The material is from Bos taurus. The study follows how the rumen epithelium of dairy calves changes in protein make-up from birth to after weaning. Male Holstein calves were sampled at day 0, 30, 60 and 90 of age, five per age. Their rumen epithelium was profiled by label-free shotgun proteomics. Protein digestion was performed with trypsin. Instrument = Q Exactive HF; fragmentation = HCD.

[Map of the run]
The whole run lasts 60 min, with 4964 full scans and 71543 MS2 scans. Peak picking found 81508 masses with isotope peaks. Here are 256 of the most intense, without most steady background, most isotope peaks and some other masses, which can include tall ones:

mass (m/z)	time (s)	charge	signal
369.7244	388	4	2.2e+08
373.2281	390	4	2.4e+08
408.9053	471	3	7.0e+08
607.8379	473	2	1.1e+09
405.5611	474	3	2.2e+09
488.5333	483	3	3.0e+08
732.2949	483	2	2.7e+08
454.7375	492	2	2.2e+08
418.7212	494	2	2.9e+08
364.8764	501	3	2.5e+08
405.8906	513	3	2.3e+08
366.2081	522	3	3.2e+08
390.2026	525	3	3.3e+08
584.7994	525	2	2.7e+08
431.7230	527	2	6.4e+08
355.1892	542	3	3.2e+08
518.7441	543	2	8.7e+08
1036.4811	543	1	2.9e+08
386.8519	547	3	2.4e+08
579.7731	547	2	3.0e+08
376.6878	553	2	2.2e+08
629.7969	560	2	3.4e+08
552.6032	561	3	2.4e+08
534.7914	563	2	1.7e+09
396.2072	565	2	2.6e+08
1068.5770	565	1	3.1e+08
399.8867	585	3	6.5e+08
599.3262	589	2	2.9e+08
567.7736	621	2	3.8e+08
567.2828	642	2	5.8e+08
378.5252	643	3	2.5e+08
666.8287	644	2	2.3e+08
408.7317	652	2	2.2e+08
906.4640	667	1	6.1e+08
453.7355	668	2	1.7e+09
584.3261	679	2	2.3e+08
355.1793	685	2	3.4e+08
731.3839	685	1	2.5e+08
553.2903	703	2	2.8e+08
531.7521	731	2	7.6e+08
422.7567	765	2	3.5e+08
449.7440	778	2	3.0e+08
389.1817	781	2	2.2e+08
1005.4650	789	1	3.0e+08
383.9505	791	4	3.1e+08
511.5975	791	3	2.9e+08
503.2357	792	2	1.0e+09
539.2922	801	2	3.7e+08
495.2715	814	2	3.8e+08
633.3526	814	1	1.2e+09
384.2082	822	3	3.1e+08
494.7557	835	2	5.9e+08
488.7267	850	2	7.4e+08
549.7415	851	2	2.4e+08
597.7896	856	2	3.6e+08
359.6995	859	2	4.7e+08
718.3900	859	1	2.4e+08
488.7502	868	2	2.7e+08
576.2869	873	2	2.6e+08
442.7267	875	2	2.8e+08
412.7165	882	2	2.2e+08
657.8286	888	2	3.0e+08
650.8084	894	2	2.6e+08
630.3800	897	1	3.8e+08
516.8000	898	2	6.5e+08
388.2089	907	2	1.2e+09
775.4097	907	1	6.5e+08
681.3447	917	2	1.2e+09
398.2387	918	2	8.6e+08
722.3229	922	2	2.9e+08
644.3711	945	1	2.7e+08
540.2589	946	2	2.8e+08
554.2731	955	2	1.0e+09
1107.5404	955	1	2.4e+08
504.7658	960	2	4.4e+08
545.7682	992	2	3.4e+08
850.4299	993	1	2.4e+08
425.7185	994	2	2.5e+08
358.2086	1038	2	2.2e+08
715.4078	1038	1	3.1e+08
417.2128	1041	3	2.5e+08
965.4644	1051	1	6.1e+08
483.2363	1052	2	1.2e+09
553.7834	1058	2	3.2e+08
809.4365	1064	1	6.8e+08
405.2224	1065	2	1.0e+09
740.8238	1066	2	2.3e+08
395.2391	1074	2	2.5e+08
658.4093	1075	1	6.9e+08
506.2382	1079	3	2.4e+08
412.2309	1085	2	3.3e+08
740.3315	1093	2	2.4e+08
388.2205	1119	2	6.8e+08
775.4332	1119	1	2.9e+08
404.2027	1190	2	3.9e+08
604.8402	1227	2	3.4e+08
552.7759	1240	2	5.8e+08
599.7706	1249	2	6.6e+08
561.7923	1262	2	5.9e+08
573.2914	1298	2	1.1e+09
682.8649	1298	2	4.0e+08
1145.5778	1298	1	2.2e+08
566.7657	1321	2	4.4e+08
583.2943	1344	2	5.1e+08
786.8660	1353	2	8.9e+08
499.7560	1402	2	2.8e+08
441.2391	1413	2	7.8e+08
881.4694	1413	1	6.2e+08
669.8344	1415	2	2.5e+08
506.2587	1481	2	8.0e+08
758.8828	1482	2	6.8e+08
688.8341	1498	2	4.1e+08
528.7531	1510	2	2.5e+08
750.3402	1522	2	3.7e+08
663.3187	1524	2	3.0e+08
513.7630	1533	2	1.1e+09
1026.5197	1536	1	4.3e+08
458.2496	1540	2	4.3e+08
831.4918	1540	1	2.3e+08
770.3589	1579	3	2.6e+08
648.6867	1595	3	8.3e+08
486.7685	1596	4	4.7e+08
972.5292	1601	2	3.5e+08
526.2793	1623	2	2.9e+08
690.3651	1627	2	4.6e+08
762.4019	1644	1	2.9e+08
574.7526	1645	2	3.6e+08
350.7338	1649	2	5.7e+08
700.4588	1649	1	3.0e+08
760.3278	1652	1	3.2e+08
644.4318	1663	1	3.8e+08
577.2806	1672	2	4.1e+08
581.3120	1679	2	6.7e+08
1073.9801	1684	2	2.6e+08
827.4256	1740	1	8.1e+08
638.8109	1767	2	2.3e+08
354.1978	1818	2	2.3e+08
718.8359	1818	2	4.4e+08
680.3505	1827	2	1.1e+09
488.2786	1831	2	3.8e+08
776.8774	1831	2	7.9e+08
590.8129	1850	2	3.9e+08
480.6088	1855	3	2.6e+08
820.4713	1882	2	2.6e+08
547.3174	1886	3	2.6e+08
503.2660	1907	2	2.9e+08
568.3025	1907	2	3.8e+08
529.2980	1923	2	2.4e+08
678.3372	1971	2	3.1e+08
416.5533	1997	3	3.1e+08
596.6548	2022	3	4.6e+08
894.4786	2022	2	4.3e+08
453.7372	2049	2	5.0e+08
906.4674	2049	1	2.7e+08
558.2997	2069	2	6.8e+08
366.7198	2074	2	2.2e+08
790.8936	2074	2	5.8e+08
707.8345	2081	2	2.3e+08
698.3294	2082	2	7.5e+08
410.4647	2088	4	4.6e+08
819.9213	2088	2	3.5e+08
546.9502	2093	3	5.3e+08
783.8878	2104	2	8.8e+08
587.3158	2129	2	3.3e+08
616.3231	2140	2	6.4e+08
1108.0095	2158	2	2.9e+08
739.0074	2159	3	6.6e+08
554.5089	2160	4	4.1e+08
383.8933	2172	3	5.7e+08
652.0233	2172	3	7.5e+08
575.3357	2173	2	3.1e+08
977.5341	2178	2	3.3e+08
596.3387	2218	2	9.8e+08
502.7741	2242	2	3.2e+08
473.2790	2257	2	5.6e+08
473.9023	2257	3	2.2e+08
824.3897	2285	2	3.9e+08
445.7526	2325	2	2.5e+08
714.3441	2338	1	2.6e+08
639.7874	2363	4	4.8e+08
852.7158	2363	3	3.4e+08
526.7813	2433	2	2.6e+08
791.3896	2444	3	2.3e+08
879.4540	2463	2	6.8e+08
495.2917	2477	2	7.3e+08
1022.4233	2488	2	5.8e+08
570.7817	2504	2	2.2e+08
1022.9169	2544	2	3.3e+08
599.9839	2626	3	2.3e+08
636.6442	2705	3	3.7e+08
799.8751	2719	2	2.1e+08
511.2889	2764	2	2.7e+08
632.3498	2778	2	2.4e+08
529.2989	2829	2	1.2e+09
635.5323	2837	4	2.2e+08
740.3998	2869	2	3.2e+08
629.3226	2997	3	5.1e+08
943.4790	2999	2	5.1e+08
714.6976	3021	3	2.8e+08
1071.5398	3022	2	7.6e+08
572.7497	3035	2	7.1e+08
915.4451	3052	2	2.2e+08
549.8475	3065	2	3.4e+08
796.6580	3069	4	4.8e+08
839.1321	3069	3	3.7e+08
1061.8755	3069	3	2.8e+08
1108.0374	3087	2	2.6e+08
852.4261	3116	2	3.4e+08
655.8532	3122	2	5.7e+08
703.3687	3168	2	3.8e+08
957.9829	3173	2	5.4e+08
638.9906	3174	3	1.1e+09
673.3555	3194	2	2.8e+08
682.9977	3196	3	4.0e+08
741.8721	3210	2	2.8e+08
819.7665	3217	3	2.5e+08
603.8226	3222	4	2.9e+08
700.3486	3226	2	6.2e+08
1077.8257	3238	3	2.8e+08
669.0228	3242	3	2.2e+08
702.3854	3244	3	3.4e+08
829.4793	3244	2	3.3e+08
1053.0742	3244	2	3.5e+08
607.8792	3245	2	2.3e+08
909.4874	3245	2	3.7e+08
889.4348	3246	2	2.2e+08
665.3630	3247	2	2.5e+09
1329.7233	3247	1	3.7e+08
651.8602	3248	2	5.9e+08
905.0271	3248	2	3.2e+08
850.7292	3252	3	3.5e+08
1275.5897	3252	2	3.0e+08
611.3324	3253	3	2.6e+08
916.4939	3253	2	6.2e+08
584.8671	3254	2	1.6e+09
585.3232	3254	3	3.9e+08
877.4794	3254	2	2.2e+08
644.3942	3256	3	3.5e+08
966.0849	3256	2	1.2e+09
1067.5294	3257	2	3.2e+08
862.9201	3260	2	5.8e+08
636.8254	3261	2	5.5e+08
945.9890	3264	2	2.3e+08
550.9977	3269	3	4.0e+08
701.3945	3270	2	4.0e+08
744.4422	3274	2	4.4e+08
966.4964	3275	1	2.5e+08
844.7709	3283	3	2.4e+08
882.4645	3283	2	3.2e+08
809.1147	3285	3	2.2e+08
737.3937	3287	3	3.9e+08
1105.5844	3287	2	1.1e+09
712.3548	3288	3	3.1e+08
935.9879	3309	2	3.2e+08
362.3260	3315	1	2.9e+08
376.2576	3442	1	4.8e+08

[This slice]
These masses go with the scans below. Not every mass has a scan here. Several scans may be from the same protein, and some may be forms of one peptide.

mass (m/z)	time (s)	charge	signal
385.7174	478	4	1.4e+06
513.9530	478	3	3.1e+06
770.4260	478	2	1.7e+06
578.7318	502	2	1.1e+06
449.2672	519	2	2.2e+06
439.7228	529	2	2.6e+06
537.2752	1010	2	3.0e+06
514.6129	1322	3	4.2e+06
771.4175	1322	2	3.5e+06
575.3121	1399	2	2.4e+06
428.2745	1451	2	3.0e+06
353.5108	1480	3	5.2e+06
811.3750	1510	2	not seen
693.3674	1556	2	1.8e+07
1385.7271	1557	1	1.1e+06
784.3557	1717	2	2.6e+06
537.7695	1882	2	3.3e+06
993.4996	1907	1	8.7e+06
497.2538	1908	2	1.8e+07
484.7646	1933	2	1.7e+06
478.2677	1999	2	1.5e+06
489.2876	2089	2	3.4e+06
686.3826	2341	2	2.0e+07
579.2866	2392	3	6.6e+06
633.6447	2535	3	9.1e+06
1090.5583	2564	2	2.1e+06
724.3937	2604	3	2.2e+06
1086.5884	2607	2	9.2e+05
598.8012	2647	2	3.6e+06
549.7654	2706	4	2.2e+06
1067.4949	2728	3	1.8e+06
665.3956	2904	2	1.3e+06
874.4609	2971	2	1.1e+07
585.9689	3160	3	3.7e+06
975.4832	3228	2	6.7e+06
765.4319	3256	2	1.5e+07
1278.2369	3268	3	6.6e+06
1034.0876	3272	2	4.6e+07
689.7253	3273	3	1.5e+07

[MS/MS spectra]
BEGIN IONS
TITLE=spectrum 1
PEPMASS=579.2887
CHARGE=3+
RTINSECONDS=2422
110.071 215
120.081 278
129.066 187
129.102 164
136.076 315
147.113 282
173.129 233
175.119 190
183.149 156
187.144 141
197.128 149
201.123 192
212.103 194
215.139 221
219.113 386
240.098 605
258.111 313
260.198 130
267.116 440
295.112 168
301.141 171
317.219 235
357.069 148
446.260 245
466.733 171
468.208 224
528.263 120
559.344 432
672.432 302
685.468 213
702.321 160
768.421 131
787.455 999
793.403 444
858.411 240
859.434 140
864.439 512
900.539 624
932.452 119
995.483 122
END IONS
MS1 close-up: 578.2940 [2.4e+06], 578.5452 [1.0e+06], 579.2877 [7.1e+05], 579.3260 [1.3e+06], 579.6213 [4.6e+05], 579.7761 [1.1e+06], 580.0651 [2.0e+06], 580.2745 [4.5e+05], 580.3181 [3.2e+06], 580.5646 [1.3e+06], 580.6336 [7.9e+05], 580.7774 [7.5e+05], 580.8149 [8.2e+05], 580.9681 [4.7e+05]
Marked peaks: imm Y 136.076 | y1 147.113 | y8 858.411 | imm H 110.071 | a2 129.102 | y6 702.321
Putative IDs:
* VGMSVYIQGVASEHMK (60%)
Protein: Galectin-4 (LGALS4, Q3T0D6), if the peptide is right
Apparently also in the isolation window: EQIDIIEGIK/2 at m/z 579.33, with b2 258.111 | y2 260.198 | y3 317.219 | y4 446.260 | y5 559.344 | y6 672.432 | y7 787.455 | y8 900.539

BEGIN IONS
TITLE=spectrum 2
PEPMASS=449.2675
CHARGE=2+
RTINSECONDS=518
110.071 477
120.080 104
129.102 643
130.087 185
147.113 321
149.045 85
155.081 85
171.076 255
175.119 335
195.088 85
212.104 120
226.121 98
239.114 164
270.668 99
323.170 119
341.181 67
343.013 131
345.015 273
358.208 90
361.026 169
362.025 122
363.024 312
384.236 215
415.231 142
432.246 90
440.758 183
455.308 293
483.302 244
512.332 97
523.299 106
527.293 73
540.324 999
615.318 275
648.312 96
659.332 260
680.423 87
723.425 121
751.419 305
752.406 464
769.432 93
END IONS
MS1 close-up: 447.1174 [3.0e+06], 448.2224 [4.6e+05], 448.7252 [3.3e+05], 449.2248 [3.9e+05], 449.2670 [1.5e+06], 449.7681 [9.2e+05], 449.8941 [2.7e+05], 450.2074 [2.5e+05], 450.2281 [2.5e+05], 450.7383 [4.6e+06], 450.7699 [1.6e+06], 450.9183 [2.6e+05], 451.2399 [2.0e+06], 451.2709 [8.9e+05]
Marked peaks: b5 540.324 | y1-H2O 129.102 | y1 147.113 | b7 751.419 | a4 455.308 | b4 483.302 | b3 384.236 | y1-NH3 130.087 | p-NH3++ 440.758 | y4 415.231 | a7 723.425 | b5-NH3 523.299 | b5++ 270.668 | a5 512.332 | y3 358.208 | y3-NH3 341.181
Putative IDs:
* RLNVGPNK (99%)
Protein: Collagen type VI alpha 3 chain (COL6A3, A0AAA9TAB4)

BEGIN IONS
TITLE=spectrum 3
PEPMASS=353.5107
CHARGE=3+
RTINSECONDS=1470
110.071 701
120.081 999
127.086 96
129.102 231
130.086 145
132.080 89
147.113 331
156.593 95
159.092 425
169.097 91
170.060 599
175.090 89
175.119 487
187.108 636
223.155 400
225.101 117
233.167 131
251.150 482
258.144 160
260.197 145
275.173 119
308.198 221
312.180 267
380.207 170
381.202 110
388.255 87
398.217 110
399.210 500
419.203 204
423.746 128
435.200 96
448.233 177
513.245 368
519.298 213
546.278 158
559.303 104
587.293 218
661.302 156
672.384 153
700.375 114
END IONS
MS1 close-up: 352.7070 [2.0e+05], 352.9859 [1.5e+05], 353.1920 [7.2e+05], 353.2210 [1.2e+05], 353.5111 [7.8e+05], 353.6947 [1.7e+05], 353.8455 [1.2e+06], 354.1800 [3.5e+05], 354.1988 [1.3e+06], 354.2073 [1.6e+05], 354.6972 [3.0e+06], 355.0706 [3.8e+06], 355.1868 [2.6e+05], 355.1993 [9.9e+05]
Marked peaks: imm F 120.081 | imm H 110.071 | y3 399.210 | y1 175.119 | b2 251.150 | a2 223.155 | b4 513.245 | y2 312.180 | b3-H2O 380.207 | y4 546.278 | y5 661.302 | y3-H2O 381.202 | b3 398.217 | y2++ 156.593
Putative IDs:
* HLFDFSHR (99%)
Protein: Galectin-4 (LGALS4, Q3T0D6)

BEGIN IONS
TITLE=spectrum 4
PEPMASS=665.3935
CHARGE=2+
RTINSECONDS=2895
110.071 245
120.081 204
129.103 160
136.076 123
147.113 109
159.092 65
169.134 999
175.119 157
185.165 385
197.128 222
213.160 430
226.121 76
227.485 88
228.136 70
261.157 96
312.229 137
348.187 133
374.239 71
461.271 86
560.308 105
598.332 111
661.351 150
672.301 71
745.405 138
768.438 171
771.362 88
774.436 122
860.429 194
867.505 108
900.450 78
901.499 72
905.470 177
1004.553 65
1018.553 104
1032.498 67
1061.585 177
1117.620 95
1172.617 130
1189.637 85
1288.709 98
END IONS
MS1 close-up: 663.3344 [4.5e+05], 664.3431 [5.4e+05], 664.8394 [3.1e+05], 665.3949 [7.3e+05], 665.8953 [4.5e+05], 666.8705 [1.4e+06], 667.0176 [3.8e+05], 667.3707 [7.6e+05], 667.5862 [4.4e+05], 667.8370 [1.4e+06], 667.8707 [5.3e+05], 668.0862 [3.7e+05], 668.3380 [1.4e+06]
Marked peaks: b2 213.160 | a2 185.165 | y8 905.470 | y1-H2O 129.103 | y6 661.351 | b3 312.229 | y7 774.436 | y1 147.113 | y5 560.308 | y9 1018.553 | y10 1117.620 | y3 374.239
Putative IDs:
* IVVLMLTGEVQK (99%)
Protein: Collagen type VI alpha 3 chain (COL6A3, A0AAA9TAB4)

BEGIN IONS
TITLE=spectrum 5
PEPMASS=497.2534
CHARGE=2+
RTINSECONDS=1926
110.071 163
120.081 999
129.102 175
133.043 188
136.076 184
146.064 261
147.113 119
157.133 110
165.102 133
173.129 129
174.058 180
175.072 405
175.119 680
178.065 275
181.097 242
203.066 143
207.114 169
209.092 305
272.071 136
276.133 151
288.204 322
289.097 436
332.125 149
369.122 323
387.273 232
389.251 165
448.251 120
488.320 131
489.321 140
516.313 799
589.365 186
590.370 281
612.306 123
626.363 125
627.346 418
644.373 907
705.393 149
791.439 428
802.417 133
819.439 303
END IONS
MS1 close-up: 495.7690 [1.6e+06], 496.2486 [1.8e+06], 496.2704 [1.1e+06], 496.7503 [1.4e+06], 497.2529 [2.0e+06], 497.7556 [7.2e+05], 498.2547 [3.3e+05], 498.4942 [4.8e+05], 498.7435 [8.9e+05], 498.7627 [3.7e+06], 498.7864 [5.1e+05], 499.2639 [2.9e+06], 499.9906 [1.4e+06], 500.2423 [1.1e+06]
Marked peaks: imm F 120.081 | y5 644.373 | y4 516.313 | y1 175.119 | y6 791.439 | y5-NH3 627.346 | a2 175.072 | y2 288.204 | y3 387.273 | int FQ 276.133 | b3-H2O 332.125 | b2 203.066 | y5-H2O 626.363
Putative IDs:
* DSFQEVLR (99%)
Protein: Collagen type VI alpha 3 chain (COL6A3, A0AAA9TAB4)

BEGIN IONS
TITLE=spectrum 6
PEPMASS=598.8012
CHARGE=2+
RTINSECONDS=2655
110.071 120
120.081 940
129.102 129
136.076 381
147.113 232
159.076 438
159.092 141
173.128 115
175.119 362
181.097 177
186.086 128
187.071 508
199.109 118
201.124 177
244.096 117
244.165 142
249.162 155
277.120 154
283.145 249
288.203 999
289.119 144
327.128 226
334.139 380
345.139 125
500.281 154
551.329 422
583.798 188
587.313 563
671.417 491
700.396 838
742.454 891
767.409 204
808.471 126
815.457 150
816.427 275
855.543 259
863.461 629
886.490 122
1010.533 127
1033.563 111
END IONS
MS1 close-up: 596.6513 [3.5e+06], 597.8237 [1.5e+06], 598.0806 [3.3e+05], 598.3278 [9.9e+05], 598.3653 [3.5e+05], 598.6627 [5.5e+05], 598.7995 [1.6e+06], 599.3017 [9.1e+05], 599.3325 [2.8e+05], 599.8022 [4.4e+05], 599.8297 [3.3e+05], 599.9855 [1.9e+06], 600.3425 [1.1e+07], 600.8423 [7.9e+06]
Marked peaks: y2 288.203 | imm F 120.081 | y6 700.396 | y7 863.461 | y5 587.313 | b2 187.071 | a2 159.076 | imm Y 136.076 | b3 334.139 | y1 175.119 | int LS 201.124 | y4 500.281 | y8 1010.533 | int LS-CO 173.128
Putative IDs:
* DAFYLSPDIR (99%)
Protein: Collagen type VI alpha 3 chain (COL6A3, A0AAA9TAB4)

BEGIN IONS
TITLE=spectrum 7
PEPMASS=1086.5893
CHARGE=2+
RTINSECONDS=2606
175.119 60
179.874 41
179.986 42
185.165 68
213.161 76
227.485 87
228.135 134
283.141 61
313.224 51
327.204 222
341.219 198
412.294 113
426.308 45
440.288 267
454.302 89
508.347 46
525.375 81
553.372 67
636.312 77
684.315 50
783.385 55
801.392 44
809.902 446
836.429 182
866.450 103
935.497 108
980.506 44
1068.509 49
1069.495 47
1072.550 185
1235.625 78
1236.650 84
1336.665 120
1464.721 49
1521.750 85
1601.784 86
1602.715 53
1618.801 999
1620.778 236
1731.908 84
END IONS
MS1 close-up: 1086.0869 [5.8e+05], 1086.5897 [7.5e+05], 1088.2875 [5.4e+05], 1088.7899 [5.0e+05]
Marked peaks: y14 1618.801 | y14++ 809.902 | b5 440.288 | b4 327.204 | int IGGL 341.219 | y9 1072.550 | y7 836.429 | int IGG 228.135 | y11 1336.665 | a5 412.294 | y8 935.497 | y15++ 866.450 | y14-NH3 1601.784 | y13 1521.750 | y15 1731.908 | a6 525.375 | y10 1235.625 | y5 636.312 | b2 213.161 | a2 185.165 | b6 553.372 | int PGQ 283.141 | y1 175.119 | int PGQTYH 684.315 | y12 1464.721 | y14-NH3++ 801.392
Putative IDs:
* VIGGLLPGQTYHVTVTC[Carbamidomethyl]SLR at M+1 (99%)
Protein: Collagen type VI alpha 3 chain (COL6A3, A0AAA9TAB4)

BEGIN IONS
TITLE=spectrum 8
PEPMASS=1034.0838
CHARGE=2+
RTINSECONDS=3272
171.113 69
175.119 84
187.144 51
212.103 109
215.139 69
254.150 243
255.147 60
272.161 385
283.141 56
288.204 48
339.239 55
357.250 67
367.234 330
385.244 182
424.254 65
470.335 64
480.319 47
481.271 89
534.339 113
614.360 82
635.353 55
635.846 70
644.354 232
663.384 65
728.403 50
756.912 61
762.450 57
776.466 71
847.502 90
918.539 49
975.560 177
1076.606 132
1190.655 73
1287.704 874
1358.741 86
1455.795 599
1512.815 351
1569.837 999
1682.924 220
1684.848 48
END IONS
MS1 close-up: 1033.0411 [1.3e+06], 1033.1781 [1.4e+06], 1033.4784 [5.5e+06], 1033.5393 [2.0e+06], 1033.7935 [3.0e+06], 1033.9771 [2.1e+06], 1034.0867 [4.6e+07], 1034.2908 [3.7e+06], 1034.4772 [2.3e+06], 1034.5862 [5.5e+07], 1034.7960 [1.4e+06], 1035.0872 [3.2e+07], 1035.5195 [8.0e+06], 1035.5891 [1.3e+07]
Marked peaks: y16 1569.837 | y12 1287.704 | y14 1455.795 | b3 272.161 | y15 1512.815 | b4-H2O 367.234 | b3-H2O 254.150 | y12++ 644.354 | y17 1682.924 | b4 385.244 | y9 975.560 | y10 1076.606 | y4 534.339 | int PN 212.103 | y7 847.502 | y13 1358.741 | y1 175.119 | y11 1190.655 | y6 776.466 | y12-NH3++ 635.846 | int LT 215.139 | b2 171.113 | a4 357.250 | y5 663.384 | y15++ 756.912 | b9-H2O 762.450 | int APN 283.141 | y12-H2O++ 635.353 | int LT-CO 187.144 | y14++ 728.403 | y8 918.539 | y2 288.204 | b5-H2O 480.319
Putative IDs:
* GLTLLGGPAPNTGAALEFVLR (99%)
Protein: Collagen type VI alpha 3 chain (COL6A3, A0AAA9TAB4)

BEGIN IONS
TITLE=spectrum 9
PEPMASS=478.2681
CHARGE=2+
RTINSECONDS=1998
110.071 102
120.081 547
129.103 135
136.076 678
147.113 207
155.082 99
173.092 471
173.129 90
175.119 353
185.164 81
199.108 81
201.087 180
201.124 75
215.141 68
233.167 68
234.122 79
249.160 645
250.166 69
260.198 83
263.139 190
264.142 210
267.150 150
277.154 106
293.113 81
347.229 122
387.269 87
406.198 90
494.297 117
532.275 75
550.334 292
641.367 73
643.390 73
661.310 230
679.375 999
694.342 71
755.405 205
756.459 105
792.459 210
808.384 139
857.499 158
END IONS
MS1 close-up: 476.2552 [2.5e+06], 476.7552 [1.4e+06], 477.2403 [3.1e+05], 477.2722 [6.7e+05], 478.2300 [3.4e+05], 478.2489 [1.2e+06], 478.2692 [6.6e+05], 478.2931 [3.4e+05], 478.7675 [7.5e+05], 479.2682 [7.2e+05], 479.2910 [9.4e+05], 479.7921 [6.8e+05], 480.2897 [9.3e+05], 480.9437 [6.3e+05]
Marked peaks: y5 679.375 | imm Y 136.076 | a2 249.160 | y1 175.119 | y4 550.334 | y6 792.459 | b2 277.154 | b3 406.198 | y3 387.269 | int EY 293.113
Putative IDs:
* YIEYLVR (99%)
Protein: Collagen type VI alpha 3 chain (COL6A3, A0AAA9TAB4)
Apparently also in the isolation window: AENFFTVK/2 at m/z 478.25, with y1 147.113 | b2 201.087 | y3 347.229 | y4 494.297 | y5 641.367 | y6 755.405

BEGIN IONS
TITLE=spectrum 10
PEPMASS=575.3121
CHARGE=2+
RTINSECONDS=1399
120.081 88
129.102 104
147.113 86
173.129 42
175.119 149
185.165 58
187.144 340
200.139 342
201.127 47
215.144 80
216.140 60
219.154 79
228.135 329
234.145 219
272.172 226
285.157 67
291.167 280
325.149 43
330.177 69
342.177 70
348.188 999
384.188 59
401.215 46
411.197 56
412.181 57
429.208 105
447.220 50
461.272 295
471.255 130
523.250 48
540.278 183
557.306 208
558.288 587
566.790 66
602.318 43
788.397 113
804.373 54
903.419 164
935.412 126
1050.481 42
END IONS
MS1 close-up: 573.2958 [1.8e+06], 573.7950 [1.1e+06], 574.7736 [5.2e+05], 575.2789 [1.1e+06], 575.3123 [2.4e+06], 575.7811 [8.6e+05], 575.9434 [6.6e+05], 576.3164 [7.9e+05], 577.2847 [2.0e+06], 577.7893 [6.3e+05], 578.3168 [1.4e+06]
Marked peaks: y1 175.119 | imm F 120.081 | p-NH3++ 566.790
Putative IDs:
* RDSFQEVLR (60%)
Protein: Collagen type VI alpha 3 chain (COL6A3, A0AAA9TAB4), if the peptide is right

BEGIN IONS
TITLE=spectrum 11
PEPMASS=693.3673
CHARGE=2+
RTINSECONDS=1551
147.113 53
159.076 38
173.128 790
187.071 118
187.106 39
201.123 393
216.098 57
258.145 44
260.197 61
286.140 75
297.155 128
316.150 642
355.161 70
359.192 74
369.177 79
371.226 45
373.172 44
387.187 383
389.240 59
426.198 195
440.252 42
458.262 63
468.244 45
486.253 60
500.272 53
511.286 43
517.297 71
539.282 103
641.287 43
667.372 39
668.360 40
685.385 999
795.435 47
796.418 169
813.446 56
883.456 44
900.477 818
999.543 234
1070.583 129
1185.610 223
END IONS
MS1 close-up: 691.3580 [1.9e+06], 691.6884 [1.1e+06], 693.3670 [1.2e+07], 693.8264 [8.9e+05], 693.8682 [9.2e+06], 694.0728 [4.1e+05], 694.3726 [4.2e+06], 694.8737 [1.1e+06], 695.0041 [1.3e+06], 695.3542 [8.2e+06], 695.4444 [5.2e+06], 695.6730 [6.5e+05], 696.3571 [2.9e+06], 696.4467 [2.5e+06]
Marked peaks: y6 685.385 | y8 900.477 | a2 173.128 | b3 316.150 | b2 201.123 | b4 387.187 | y9 999.543 | y11 1185.610 | int PAQE 426.198 | y7-NH3 796.418 | y10 1070.583 | int QPA 297.155 | int DA 187.071 | int PAQEL 539.282 | b4-H2O 369.177 | int DAV 286.140 | a4 359.192 | y4 517.297 | a5 458.262 | y2 260.197 | b5 486.253 | y3 389.240 | int SQ 216.098 | y7 813.446 | y1 147.113 | y9++ 500.272 | y7-H2O 795.435 | b5-H2O 468.244 | y3-H2O 371.226 | int DAVS 373.172 | y8-NH3 883.456 | int AVS 258.145 | y6-NH3 668.360 | int VS 187.106 | y6-H2O 667.372 | int DA-CO 159.076
Putative IDs:
* SLDAVSQPAQELK (99%)
Protein: Collagen type VI alpha 3 chain (COL6A3, A0AAA9TAB4)

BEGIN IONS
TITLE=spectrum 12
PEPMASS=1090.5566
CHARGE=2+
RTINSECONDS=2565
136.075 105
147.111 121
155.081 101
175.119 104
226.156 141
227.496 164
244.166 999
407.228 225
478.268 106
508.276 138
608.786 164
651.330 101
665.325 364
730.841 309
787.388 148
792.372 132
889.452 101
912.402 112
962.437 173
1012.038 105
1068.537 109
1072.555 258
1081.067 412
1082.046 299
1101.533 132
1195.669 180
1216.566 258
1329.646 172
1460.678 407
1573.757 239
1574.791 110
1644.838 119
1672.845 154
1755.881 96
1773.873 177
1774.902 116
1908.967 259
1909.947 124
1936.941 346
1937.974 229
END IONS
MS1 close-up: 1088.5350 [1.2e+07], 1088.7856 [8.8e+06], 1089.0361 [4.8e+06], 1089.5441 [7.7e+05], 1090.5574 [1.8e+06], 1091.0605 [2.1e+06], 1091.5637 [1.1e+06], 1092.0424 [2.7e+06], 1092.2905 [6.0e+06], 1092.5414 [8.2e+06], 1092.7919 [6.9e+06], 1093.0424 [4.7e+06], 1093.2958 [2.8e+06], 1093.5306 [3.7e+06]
Marked peaks: y2 244.166 | b12 1460.678 | b11++ 665.325 | b16 1936.941 | b12++ 730.841 | p-NH3++ 1082.046 | b10 1216.566 | b13 1573.757 | y16 1937.974 | y3 407.228 | b15 1773.873 | b11 1329.646 | b10++ 608.786 | b14 1672.845 | b13++ 787.388 | y2-H2O 226.156 | y4 508.276 | b9 1101.533 | y1 147.111 | y14-H2O 1644.838 | imm Y 136.075 | b7 889.452 | b15-H2O 1755.881
Putative IDs:
* IEQFQSRPDDIMIVTYPK (99%)
Protein: Sulfotransferase 1B1 (SULT1B1, Q3T0Y3)

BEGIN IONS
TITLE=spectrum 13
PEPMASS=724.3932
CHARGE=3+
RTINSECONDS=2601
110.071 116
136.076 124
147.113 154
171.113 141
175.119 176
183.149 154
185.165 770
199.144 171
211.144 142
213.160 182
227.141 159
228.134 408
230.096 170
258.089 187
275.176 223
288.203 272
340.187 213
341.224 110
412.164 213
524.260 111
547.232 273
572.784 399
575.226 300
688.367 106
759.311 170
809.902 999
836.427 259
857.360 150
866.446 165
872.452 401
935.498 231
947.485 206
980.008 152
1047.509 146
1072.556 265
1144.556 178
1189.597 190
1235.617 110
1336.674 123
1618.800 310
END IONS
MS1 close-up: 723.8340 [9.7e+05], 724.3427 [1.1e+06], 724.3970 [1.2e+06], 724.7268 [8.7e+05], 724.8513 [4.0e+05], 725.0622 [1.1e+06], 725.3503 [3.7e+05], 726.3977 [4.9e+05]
Marked peaks: y14++ 809.902 | a2 185.165 | int IGG 228.134 | y14 1618.800 | y2 288.203 | y9 1072.556 | y7 836.427 | y8 935.498 | b2 213.160 | y1 175.119 | y15++ 866.446 | int LP-CO 183.149 | y18++ 980.008 | int LP 211.144 | int IG 171.113 | imm Y 136.076 | y11 1336.674 | imm H 110.071 | y10 1235.617
Putative IDs:
* VIGGLLPGQTYHVTVTC[Carbamidomethyl]SLR (99%)
Protein: Collagen type VI alpha 3 chain (COL6A3, A0AAA9TAB4)

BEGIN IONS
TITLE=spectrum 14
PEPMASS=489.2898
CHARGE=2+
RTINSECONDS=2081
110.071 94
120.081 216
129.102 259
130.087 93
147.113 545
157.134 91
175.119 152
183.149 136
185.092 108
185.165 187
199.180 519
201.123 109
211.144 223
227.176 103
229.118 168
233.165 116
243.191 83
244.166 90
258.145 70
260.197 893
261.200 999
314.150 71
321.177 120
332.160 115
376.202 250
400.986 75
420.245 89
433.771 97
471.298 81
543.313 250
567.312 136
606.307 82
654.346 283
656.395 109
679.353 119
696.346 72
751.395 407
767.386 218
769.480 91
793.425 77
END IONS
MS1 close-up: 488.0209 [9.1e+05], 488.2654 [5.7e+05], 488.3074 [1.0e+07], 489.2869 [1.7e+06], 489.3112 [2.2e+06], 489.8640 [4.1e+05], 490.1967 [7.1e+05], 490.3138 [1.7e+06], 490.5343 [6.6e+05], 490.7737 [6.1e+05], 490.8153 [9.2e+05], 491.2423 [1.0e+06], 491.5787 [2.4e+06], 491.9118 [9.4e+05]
Marked peaks: y1 147.113 | a2 199.180 | y7 751.395 | y6 654.346 | y1-H2O 129.102 | y7++ 376.202 | imm F 120.081 | y5 567.312 | y3 321.177 | int PSF 332.160 | b2 227.176 | y1-NH3 130.087 | y4 420.245 | int PSF-H2O 314.150
Putative IDs:
* LLPSFVSSK (99%)
Protein: Collagen type VI alpha 3 chain (COL6A3, A0AAA9TAB4)

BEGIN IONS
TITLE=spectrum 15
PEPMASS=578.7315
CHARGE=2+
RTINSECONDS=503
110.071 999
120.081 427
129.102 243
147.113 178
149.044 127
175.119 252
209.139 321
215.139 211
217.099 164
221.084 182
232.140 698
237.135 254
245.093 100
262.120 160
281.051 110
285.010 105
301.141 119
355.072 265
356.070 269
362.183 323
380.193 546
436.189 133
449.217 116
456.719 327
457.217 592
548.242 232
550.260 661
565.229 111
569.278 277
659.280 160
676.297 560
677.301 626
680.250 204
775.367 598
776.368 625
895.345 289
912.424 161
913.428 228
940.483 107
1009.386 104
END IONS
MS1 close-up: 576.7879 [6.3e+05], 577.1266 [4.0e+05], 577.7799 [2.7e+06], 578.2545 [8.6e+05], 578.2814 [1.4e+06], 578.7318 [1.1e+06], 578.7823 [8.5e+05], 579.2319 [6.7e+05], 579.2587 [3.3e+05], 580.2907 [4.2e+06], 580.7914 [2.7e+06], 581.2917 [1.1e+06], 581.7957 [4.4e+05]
Marked peaks: imm F 120.081 | y7 895.345 | y1-H2O 129.102 | y5 680.250 | y1 147.113 | b2 262.120 | y3 436.189 | y4 565.229 | y8 1009.386 | b2-NH3 245.093
Putative IDs:
* FNSQDEC[Carbamidomethyl]EK (90%)
Protein: Collagen type VI alpha 3 chain (COL6A3, A0AAA9TAB4)

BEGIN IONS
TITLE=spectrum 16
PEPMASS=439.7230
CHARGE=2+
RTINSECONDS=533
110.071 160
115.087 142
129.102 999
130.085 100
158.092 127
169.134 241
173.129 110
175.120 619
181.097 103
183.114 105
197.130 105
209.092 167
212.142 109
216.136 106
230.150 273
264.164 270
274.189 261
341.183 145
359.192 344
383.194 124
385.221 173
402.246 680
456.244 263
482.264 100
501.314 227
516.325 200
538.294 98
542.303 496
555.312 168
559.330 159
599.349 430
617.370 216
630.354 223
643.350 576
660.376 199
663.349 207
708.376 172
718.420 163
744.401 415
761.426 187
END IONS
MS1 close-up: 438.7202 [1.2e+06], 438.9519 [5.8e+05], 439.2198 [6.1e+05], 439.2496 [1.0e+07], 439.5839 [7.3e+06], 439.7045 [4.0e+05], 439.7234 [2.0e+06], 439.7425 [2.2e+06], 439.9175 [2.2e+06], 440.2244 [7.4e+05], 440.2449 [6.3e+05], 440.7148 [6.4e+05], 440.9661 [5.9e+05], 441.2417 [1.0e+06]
Marked peaks: y1 175.120 | y2 274.189 | y5 501.314 | y6 630.354 | y1-NH3 158.092
Putative IDs:
* M[Oxidation]TEGAVVR (90%)
Protein: Galectin-4 (LGALS4, Q3T0D6)

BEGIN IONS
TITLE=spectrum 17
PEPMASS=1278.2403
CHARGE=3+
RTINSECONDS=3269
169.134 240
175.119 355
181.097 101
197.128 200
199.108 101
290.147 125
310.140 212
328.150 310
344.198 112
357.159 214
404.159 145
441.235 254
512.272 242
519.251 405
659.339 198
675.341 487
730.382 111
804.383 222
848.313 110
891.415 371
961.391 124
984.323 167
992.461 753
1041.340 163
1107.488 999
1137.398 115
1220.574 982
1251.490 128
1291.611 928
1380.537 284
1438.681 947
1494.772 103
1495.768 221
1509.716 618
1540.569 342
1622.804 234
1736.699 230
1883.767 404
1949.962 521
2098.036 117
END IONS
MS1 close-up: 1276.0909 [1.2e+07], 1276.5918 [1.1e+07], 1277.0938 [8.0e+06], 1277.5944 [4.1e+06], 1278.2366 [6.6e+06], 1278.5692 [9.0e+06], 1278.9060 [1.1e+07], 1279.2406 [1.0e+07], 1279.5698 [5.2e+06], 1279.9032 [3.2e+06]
Marked peaks: y10 1107.488 | y11 1220.574 | y13 1438.681 | y12 1291.611 | y9 992.461 | y14 1509.716 | y6 675.341 | y4 519.251 | b15 1883.767 | y8 891.415 | y1 175.119 | b12 1540.569 | int PTE 328.150 | b11 1380.537 | int PTEL 441.235 | int PTELA 512.272 | int PV-CO 169.134 | y15 1622.804 | b14 1736.699 | y7 804.383 | int C[Carbamidomethyl]PV 357.159 | int PTE-H2O 310.140 | int PV 197.128 | int PTELAF 659.339 | b3 404.159 | b10 1251.490 | y2 290.147 | int PVF 344.198 | int PT-H2O 181.097 | int PT 199.108
Putative IDs:
* DKC[Carbamidomethyl]PC[Carbamidomethyl]C[Carbamidomethyl]YGPLEC[Carbamidomethyl]PVFPTELAFALDTSEGVTQDR (99%)
Protein: Collagen type VI alpha 3 chain (COL6A3, A0AAA9TAB4)

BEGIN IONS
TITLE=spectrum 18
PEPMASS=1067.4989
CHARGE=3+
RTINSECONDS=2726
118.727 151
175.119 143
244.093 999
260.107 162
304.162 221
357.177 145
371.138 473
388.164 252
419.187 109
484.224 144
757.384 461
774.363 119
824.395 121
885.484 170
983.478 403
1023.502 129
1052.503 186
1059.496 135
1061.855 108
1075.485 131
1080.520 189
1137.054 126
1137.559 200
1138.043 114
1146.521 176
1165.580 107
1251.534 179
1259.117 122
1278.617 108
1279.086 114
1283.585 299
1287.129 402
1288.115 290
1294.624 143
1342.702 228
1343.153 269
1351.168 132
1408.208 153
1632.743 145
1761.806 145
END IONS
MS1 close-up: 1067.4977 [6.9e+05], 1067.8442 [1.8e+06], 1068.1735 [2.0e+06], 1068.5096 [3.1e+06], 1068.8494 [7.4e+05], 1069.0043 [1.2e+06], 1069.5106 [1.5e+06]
Marked peaks: y26++ 1287.129 | y12 1283.585 | y22++ 13C 1137.559 | y21++ 1080.520 | y11 1146.521 | y15 1632.743 | y1 175.119 | y27++ 1351.168 | y10 1075.485 | y20++ 1023.502 | y22++ 1137.054 | y8 824.395 | p-NH3+++ 1061.855 | y26-NH3++ 1278.617
Putative IDs:
* [Gln->pyro-Glu]-QM[Oxidation]QLQGGSVLNTGAALSYVHANHFTEAGGSR (90%)
Protein: Collagen type VI alpha 3 chain (COL6A3, A0AAA9TAB4)

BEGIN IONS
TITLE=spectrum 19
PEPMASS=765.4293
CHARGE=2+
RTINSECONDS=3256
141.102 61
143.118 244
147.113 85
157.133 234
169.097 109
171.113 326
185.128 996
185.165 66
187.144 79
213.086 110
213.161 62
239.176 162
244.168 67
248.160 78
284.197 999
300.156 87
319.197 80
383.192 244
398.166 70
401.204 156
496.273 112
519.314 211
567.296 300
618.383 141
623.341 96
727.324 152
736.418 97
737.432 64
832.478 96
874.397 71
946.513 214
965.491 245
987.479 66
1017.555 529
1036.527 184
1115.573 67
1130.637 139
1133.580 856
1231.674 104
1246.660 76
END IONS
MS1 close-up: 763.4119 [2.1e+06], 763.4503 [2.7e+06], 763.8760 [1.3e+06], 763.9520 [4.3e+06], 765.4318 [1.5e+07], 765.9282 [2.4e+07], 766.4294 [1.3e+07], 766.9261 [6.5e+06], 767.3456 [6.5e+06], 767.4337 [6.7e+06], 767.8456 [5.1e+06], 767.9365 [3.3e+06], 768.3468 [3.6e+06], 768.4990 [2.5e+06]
Marked peaks: b3 284.197 | b2 185.128 | y11 1133.580 | y11++ 567.296 | y9 965.491 | a2 157.133 | y10 1036.527 | int PA 169.097 | y6 736.418 | y5 623.341 | y1 147.113 | y12 1246.660 | int PAGGD 398.166 | y11-H2O 1115.573 | int LV-CO 185.165 | int LV 213.161 | int PA-CO 141.102
Putative IDs:
* ALVLPAGGDLTDFLK (99%)
Protein: Collagen type VI alpha 3 chain (COL6A3, A0AAA9TAB4)

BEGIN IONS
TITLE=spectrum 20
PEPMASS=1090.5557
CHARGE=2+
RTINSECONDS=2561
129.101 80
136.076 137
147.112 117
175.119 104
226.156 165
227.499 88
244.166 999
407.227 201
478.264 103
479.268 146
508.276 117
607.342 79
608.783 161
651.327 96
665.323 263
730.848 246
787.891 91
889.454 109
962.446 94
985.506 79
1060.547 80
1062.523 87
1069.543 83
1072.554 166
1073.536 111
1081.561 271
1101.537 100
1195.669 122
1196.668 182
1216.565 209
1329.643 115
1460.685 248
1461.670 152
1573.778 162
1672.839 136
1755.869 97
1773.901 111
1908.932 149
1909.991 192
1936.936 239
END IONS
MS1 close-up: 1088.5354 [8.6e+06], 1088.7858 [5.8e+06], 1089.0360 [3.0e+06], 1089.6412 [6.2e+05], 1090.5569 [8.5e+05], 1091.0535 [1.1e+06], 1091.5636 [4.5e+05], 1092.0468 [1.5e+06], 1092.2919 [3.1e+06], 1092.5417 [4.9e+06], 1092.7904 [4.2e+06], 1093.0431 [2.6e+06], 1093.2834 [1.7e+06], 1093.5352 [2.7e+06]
Same precursor as scan 12 and at about the same time. The peaks in common include scan 12's b13, b14, b15, b16, y1, y2, y3 and y4.
Marked peaks: y2 244.166 | p-H2O++ 1081.561 | b11++ 665.323 | b12 1460.685 | b12++ 730.848 | b16 1936.936 | b10 1216.565 | y3 407.227 | y2-H2O 226.156 | b13 1573.778 | b10++ 608.783 | imm Y 136.076 | b14 1672.839 | y1 147.112 | y4 508.276 | b11 1329.643 | b15 1773.901 | a9 1073.536 | b7 889.454 | b9 1101.537 | b15-H2O 1755.869 | y1-H2O 129.101 | y5 607.342
Putative IDs:
* IEQFQSRPDDIMIVTYPK (99%)
Protein: Sulfotransferase 1B1 (SULT1B1, Q3T0Y3)

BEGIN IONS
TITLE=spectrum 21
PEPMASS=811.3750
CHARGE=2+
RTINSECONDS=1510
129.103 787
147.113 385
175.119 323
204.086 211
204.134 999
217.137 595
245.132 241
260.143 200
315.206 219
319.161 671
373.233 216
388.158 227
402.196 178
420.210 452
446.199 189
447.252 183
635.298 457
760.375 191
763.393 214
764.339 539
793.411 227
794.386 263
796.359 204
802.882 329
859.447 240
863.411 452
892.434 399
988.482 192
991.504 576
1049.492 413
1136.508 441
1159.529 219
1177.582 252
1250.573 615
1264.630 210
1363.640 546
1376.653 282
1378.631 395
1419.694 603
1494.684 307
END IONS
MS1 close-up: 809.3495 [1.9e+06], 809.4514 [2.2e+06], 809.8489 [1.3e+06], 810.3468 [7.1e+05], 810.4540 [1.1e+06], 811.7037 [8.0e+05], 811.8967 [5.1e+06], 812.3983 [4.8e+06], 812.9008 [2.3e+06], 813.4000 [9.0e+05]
Marked peaks: y1-H2O 129.103 | y1 147.113 | y3 315.206
Putative IDs:
* KQC[Carbamidomethyl]DWFQADQPAK (60%)
Protein: Collagen type VI alpha 3 chain (COL6A3, A0AAA9TAB4), if the peptide is right

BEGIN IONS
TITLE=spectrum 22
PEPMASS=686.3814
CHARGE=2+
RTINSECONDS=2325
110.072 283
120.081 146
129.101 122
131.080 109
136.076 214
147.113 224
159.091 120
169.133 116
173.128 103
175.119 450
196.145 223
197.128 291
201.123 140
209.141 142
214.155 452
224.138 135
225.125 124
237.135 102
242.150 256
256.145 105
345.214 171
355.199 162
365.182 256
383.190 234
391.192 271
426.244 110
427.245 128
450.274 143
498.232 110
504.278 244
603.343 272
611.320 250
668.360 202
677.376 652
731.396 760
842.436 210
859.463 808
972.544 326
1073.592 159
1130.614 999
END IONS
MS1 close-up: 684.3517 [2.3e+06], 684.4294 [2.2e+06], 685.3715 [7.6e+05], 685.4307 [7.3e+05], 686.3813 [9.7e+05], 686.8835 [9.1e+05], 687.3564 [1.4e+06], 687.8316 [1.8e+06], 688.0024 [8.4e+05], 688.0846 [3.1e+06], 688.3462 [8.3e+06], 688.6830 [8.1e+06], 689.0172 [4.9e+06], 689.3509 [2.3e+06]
Marked peaks: y10 1130.614 | y7 859.463 | y6 731.396 | p-H2O++ 677.376 | a2 214.155 | y1 175.119 | y8 972.544 | y5 603.343 | y3 391.192 | b2 242.150 | y4 504.278 | b4-NH3 383.190 | y7-NH3 842.436 | y9 1073.592 | int IS 201.123 | b2-H2O 224.138 | b2-NH3 225.125 | int IS-CO 173.128
Putative IDs:
* QLGTIQQVISER (99%)
Protein: Collagen type VI alpha 3 chain (COL6A3, A0AAA9TAB4)

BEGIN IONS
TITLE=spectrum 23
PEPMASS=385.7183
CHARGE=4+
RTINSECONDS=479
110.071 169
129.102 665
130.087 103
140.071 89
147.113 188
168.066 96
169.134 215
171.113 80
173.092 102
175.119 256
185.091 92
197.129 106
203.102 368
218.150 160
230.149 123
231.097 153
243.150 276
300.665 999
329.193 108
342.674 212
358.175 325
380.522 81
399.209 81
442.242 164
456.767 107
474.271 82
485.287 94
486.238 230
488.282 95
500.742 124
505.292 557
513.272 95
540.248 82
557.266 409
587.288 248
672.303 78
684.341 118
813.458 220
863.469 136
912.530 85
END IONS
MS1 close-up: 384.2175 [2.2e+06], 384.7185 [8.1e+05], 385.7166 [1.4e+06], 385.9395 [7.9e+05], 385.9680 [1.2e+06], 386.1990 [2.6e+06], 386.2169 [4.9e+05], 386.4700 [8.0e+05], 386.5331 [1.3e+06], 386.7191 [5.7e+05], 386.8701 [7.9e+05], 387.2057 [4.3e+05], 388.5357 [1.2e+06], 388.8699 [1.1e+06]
Marked peaks: y1-H2O 129.102 | y10++ 505.292 | a2 203.102 | y8 813.458 | y1 147.113 | y2 218.150 | b2 231.097 | y9++ 456.767 | y1-NH3 130.087 | b5-H2O 513.272 | y9 912.530
Putative IDs:
* TEATKPVAARPEAAK (90%)
Protein: Collagen type VI alpha 3 chain (COL6A3, A0AAA9TAB4)

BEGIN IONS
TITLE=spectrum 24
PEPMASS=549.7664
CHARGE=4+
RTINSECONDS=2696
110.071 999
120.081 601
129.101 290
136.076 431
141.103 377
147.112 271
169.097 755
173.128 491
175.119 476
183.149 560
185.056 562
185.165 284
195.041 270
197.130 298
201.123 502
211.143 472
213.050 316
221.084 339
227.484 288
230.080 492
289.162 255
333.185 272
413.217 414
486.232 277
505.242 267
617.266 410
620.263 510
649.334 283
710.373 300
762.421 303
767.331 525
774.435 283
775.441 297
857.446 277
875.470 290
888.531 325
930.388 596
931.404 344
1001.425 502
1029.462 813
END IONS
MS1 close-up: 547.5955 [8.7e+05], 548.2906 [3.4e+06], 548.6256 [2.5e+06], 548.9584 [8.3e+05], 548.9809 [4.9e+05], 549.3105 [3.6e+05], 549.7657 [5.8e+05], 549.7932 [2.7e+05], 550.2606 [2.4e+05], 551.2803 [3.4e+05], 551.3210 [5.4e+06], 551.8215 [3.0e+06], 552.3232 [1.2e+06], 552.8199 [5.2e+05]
Marked peaks: imm H 110.071 | y9 1029.462 | b2 230.080 | imm Y 136.076 | y5 617.266 | b2-NH3 213.050 | y1-H2O 129.101 | y4 486.232 | y1 147.112
Putative IDs:
* DNPLVNYTHLPSEVMDHSK (90%)
Protein: Sulfotransferase 1B1 (SULT1B1, Q3T0Y3)

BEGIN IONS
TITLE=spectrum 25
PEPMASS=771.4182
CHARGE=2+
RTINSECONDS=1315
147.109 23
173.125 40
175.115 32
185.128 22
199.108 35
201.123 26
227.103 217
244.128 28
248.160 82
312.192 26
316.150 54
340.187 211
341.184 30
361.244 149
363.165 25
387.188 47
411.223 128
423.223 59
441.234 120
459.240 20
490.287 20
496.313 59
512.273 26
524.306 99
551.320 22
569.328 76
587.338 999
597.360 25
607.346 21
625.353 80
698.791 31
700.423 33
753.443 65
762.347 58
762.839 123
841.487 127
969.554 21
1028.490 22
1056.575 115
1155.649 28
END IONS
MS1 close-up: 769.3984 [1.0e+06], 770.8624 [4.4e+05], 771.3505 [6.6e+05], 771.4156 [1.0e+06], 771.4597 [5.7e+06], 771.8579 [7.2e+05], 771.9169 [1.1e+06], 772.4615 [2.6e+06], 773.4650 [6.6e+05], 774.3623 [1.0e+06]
Compared with scan 11, the neutral mass is about 156.10 Da heavier. Shared peaks include scan 11's b2, b3 and b4. Moved by the same mass: scan 11's y6 to 841.487 (y7 here), y7 to 969.554 (y8 here), y8 to 1056.575 (y9 here), y9 to 1155.649 (y10 here).
Marked peaks: y7 841.487 | y9 1056.575 | y10-H2O++ 569.328 | b3 316.150 | b4 387.188 | a2 173.125 | y10 1155.649 | b2 201.123 | y8 969.554
Putative IDs:
* SLDAVSQPAQELKR (90%)
Protein: Collagen type VI alpha 3 chain (COL6A3, A0AAA9TAB4)

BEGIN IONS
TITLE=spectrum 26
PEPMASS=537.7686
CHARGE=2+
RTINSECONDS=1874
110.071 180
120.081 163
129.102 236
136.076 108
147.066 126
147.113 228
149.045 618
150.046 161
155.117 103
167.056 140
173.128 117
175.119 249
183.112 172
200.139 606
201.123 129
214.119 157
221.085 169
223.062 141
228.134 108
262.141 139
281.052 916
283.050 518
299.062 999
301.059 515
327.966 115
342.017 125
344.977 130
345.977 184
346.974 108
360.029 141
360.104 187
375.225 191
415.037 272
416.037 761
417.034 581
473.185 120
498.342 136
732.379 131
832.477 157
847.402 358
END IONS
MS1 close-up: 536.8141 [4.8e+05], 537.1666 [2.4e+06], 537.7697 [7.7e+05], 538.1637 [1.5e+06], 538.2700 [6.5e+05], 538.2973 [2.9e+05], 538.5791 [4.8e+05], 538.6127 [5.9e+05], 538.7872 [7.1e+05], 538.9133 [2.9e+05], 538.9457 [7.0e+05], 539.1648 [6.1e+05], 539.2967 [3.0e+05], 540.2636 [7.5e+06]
Marked peaks: a2 200.139 | y7 847.402 | y1-H2O 129.102 | y1 147.113 | y3 375.225 | y2 262.141 | y6 732.379 | b2 228.134
Putative IDs:
* NLDDEILDK (99%)
Protein: Sulfotransferase 1B1 (SULT1B1, Q3T0Y3)

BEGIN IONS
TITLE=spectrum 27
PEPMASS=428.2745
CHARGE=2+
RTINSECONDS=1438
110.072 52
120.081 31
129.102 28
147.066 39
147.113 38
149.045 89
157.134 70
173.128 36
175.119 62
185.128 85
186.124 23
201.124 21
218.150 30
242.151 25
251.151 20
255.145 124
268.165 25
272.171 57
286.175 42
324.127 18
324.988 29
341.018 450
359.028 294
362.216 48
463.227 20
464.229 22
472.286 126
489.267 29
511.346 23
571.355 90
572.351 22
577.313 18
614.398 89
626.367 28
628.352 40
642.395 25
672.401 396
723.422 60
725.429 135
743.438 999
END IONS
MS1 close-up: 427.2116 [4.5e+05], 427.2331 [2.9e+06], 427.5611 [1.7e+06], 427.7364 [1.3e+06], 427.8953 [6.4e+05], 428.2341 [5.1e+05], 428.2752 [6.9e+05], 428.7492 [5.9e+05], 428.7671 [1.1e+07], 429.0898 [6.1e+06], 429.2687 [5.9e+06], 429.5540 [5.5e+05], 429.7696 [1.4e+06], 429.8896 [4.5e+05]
Marked peaks: y7-NH3 725.429 | y6 614.398 | y1 175.119 | b2 242.151
Putative IDs:
* LQGGLIVR (80%)
Protein: Galectin-4 (LGALS4, Q3T0D6), if the peptide is right

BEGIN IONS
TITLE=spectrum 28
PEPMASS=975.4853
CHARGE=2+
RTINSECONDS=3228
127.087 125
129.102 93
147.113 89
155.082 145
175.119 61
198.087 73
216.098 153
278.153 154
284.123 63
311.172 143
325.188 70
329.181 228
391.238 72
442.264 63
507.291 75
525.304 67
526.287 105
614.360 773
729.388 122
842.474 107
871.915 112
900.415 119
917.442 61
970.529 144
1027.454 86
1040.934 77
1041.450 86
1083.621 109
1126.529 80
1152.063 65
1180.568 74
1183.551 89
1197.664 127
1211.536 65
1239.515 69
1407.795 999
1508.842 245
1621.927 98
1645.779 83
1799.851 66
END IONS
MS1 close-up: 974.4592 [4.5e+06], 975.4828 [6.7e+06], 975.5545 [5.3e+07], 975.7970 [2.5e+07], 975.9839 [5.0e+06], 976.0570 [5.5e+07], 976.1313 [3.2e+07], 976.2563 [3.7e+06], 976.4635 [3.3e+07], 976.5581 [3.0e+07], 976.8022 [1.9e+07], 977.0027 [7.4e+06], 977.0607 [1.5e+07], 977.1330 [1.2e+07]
Marked peaks: y8-NH3 900.415 | b10 1180.568 | y1 175.119 | y8 917.442
Putative IDs:
* AIDYTIENIFESAPNPR (60%)
* KALEQQMESHREAHQK (10%)
More than one sequence is compatible with the scan.
Protein: Collagen type VI alpha 3 chain (COL6A3, A0AAA9TAB4), if the peptide is right

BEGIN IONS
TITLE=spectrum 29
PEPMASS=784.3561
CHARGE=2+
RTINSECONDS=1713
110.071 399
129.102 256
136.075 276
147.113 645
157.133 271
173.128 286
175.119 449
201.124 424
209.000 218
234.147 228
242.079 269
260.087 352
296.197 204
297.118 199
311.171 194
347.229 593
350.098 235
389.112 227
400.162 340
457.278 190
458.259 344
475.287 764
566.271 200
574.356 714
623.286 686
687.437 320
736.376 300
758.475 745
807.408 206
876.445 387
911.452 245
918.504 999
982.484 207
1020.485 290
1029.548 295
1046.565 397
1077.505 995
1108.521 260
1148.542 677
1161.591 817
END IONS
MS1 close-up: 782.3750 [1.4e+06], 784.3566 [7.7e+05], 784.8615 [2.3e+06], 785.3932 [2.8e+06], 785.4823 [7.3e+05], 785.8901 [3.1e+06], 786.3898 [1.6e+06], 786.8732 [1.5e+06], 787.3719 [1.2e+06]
Marked peaks: y8 918.504 | y10 1161.591 | y4 475.287 | y7 758.475 | y5 574.356 | y1 147.113 | y3 347.229 | int SI 201.124 | y9 1046.565 | b3 260.087 | y4-NH3 458.259 | y6 687.437 | int SI-CO 173.128 | b3-H2O 242.079 | y1-H2O 129.102 | int DSM[Oxidation] 350.098 | b4-H2O 389.112 | y4-H2O 457.278
Putative IDs:
* GDSM[Oxidation]DQC[Carbamidomethyl]ALVQSIK (99%)
Protein: Collagen type VI alpha 3 chain (COL6A3, A0AAA9TAB4)

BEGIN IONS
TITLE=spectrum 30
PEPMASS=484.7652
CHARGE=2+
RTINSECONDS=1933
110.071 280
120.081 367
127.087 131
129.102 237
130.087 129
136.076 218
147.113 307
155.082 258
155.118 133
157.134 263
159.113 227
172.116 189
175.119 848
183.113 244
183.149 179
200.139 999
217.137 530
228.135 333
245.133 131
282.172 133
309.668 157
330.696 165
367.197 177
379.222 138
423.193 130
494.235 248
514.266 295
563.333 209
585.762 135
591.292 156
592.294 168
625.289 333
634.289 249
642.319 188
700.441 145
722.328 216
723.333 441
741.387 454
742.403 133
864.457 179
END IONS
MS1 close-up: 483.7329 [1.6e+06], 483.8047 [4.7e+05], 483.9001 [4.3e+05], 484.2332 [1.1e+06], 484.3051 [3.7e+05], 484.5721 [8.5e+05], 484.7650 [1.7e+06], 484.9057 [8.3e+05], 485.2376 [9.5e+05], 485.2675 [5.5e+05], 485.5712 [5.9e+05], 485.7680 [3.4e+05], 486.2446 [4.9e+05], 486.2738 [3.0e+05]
Marked peaks: a2 200.139 | y6 741.387 | imm F 120.081 | b2 228.135 | y5-NH3 625.289 | y1 147.113 | y4 514.266 | y1-H2O 129.102 | imm Y 136.076 | y5 642.319 | y3 367.197 | y1-NH3 130.087
Putative IDs:
* NLVQFGYK (99%)
Protein: Collagen type VI alpha 3 chain (COL6A3, A0AAA9TAB4)

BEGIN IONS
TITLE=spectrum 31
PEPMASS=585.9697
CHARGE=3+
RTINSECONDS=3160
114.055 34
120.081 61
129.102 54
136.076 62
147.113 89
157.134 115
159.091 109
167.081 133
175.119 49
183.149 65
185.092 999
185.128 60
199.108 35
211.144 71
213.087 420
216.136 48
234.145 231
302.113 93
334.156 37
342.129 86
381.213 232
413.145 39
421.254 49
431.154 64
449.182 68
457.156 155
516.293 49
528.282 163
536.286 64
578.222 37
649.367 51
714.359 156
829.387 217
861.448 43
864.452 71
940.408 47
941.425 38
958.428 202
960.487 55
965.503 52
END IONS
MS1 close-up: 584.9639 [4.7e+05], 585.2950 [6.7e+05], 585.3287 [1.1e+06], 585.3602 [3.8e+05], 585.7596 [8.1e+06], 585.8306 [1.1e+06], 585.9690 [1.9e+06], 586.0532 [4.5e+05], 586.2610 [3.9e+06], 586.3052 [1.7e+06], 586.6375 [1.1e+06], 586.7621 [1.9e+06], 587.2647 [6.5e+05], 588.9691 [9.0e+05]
Marked peaks: a2 157.134 | y8 864.452 | y4 536.286 | imm Y 136.076 | imm F 120.081 | b2 185.128 | y9 965.503 | y5 649.367 | y1 175.119 | y3 421.254
Putative IDs:
* ALDGSALYTGSALDFVR (90%)
Protein: Collagen type VI alpha 3 chain (COL6A3, A0AAA9TAB4)

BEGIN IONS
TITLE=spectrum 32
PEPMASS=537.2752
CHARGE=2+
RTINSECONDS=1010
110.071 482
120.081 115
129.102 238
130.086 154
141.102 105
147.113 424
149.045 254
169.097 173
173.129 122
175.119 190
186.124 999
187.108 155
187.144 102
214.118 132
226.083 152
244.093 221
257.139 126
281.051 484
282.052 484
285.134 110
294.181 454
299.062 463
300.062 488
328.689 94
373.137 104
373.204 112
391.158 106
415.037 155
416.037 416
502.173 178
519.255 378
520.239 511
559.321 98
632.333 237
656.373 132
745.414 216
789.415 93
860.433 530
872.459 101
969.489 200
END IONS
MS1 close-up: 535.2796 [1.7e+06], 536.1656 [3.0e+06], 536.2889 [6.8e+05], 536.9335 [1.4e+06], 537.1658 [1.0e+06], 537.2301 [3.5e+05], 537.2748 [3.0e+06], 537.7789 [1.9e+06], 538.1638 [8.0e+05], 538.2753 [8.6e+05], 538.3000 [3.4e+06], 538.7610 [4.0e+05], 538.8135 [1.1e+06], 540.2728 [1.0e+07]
Marked peaks: a2 186.124 | y7 860.433 | y1 147.113 | y1-H2O 129.102 | y6 745.414 | y1-NH3 130.086 | b2 214.118 | y6++ 373.204 | int DQE 373.137
Putative IDs:
* NVDQEELVK (90%)
Protein: Collagen type VI alpha 3 chain (COL6A3, A0AAA9TAB4)

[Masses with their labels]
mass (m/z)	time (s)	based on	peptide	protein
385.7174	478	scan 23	TEATKPVAARPEAAK	COL6A3
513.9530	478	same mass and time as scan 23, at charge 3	TEATKPVAARPEAAK	COL6A3
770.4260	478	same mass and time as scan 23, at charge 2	TEATKPVAARPEAAK	COL6A3
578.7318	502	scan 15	FNSQDEC[Carbamidomethyl]EK	COL6A3
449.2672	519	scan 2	RLNVGPNK	COL6A3
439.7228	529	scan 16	M[Oxidation]TEGAVVR	LGALS4
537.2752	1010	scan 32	NVDQEELVK	COL6A3
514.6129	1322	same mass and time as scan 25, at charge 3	SLDAVSQPAQELKR	COL6A3
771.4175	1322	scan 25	SLDAVSQPAQELKR	COL6A3
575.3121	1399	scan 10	RDSFQEVLR (uncertain)	COL6A3, if the peptide is right
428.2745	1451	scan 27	LQGGLIVR (uncertain)	LGALS4, if the peptide is right
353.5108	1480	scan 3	HLFDFSHR	LGALS4
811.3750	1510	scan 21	KQC[Carbamidomethyl]DWFQADQPAK (uncertain)	COL6A3, if the peptide is right
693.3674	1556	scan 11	SLDAVSQPAQELK	COL6A3
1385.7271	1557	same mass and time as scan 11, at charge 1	SLDAVSQPAQELK	COL6A3
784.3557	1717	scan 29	GDSM[Oxidation]DQC[Carbamidomethyl]ALVQSIK	COL6A3
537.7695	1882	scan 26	NLDDEILDK	SULT1B1
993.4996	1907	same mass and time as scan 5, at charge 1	DSFQEVLR	COL6A3
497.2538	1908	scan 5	DSFQEVLR	COL6A3
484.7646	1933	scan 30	NLVQFGYK	COL6A3
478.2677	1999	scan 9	YIEYLVR	COL6A3
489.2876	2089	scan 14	LLPSFVSSK	COL6A3
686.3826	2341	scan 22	QLGTIQQVISER	COL6A3
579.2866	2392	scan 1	VGMSVYIQGVASEHMK (uncertain)	LGALS4, if the peptide is right
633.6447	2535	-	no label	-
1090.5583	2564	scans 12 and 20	IEQFQSRPDDIMIVTYPK	SULT1B1
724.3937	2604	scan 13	VIGGLLPGQTYHVTVTC[Carbamidomethyl]SLR	COL6A3
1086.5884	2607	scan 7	VIGGLLPGQTYHVTVTC[Carbamidomethyl]SLR at M+1	COL6A3
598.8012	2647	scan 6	DAFYLSPDIR	COL6A3
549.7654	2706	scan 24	DNPLVNYTHLPSEVMDHSK	SULT1B1
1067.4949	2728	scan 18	[Gln->pyro-Glu]-QM[Oxidation]QLQGGSVLNTGAALSYVHANHFTEAGGSR	COL6A3
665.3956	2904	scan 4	IVVLMLTGEVQK	COL6A3
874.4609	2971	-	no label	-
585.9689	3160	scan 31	ALDGSALYTGSALDFVR	COL6A3
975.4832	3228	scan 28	AIDYTIENIFESAPNPR (uncertain)	COL6A3, if the peptide is right
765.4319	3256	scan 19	ALVLPAGGDLTDFLK	COL6A3
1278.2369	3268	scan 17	DKC[Carbamidomethyl]PC[Carbamidomethyl]C[Carbamidomethyl]YGPLEC[Carbamidomethyl]PVFPTELAFALDTSEGVTQDR	COL6A3
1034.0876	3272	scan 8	GLTLLGGPAPNTGAALEFVLR	COL6A3
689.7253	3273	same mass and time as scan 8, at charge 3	GLTLLGGPAPNTGAALEFVLR	COL6A3

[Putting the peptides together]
- Scans 2, 4, 5, 6, 7, 8, 9, 11, 13, 14, 15, 17, 18, 19, 22, 23, 25, 29, 30, 31 and 32: 20 peptides of Collagen type VI alpha 3 chain (COL6A3, A0AAA9TAB4). These scans cover residues 346-362, 390-403, 537-567, 926-946, 1022-1033, 1201-1209, 1294-1301, 1482-1489, 2200-2246, 2394-2408, 2470-2476, 2567-2578, 2644-2662, 2676-2683, 2803-2817, 2927-2946 and 3035-3043 of its 3061 residues. Scans 10, 21 and 28 may belong here too.
- Scans 3 and 16: 2 peptides of Galectin-4 (LGALS4, Q3T0D6). These scans cover residues 250-257 and 302-309 of its 332 residues. Scans 1 and 27 may belong here too.
- Scans 12, 20, 24 and 26: 3 peptides of Sulfotransferase 1B1 (SULT1B1, Q3T0Y3). These scans cover residues 31-48, 215-223 and 235-253 of its 296 residues.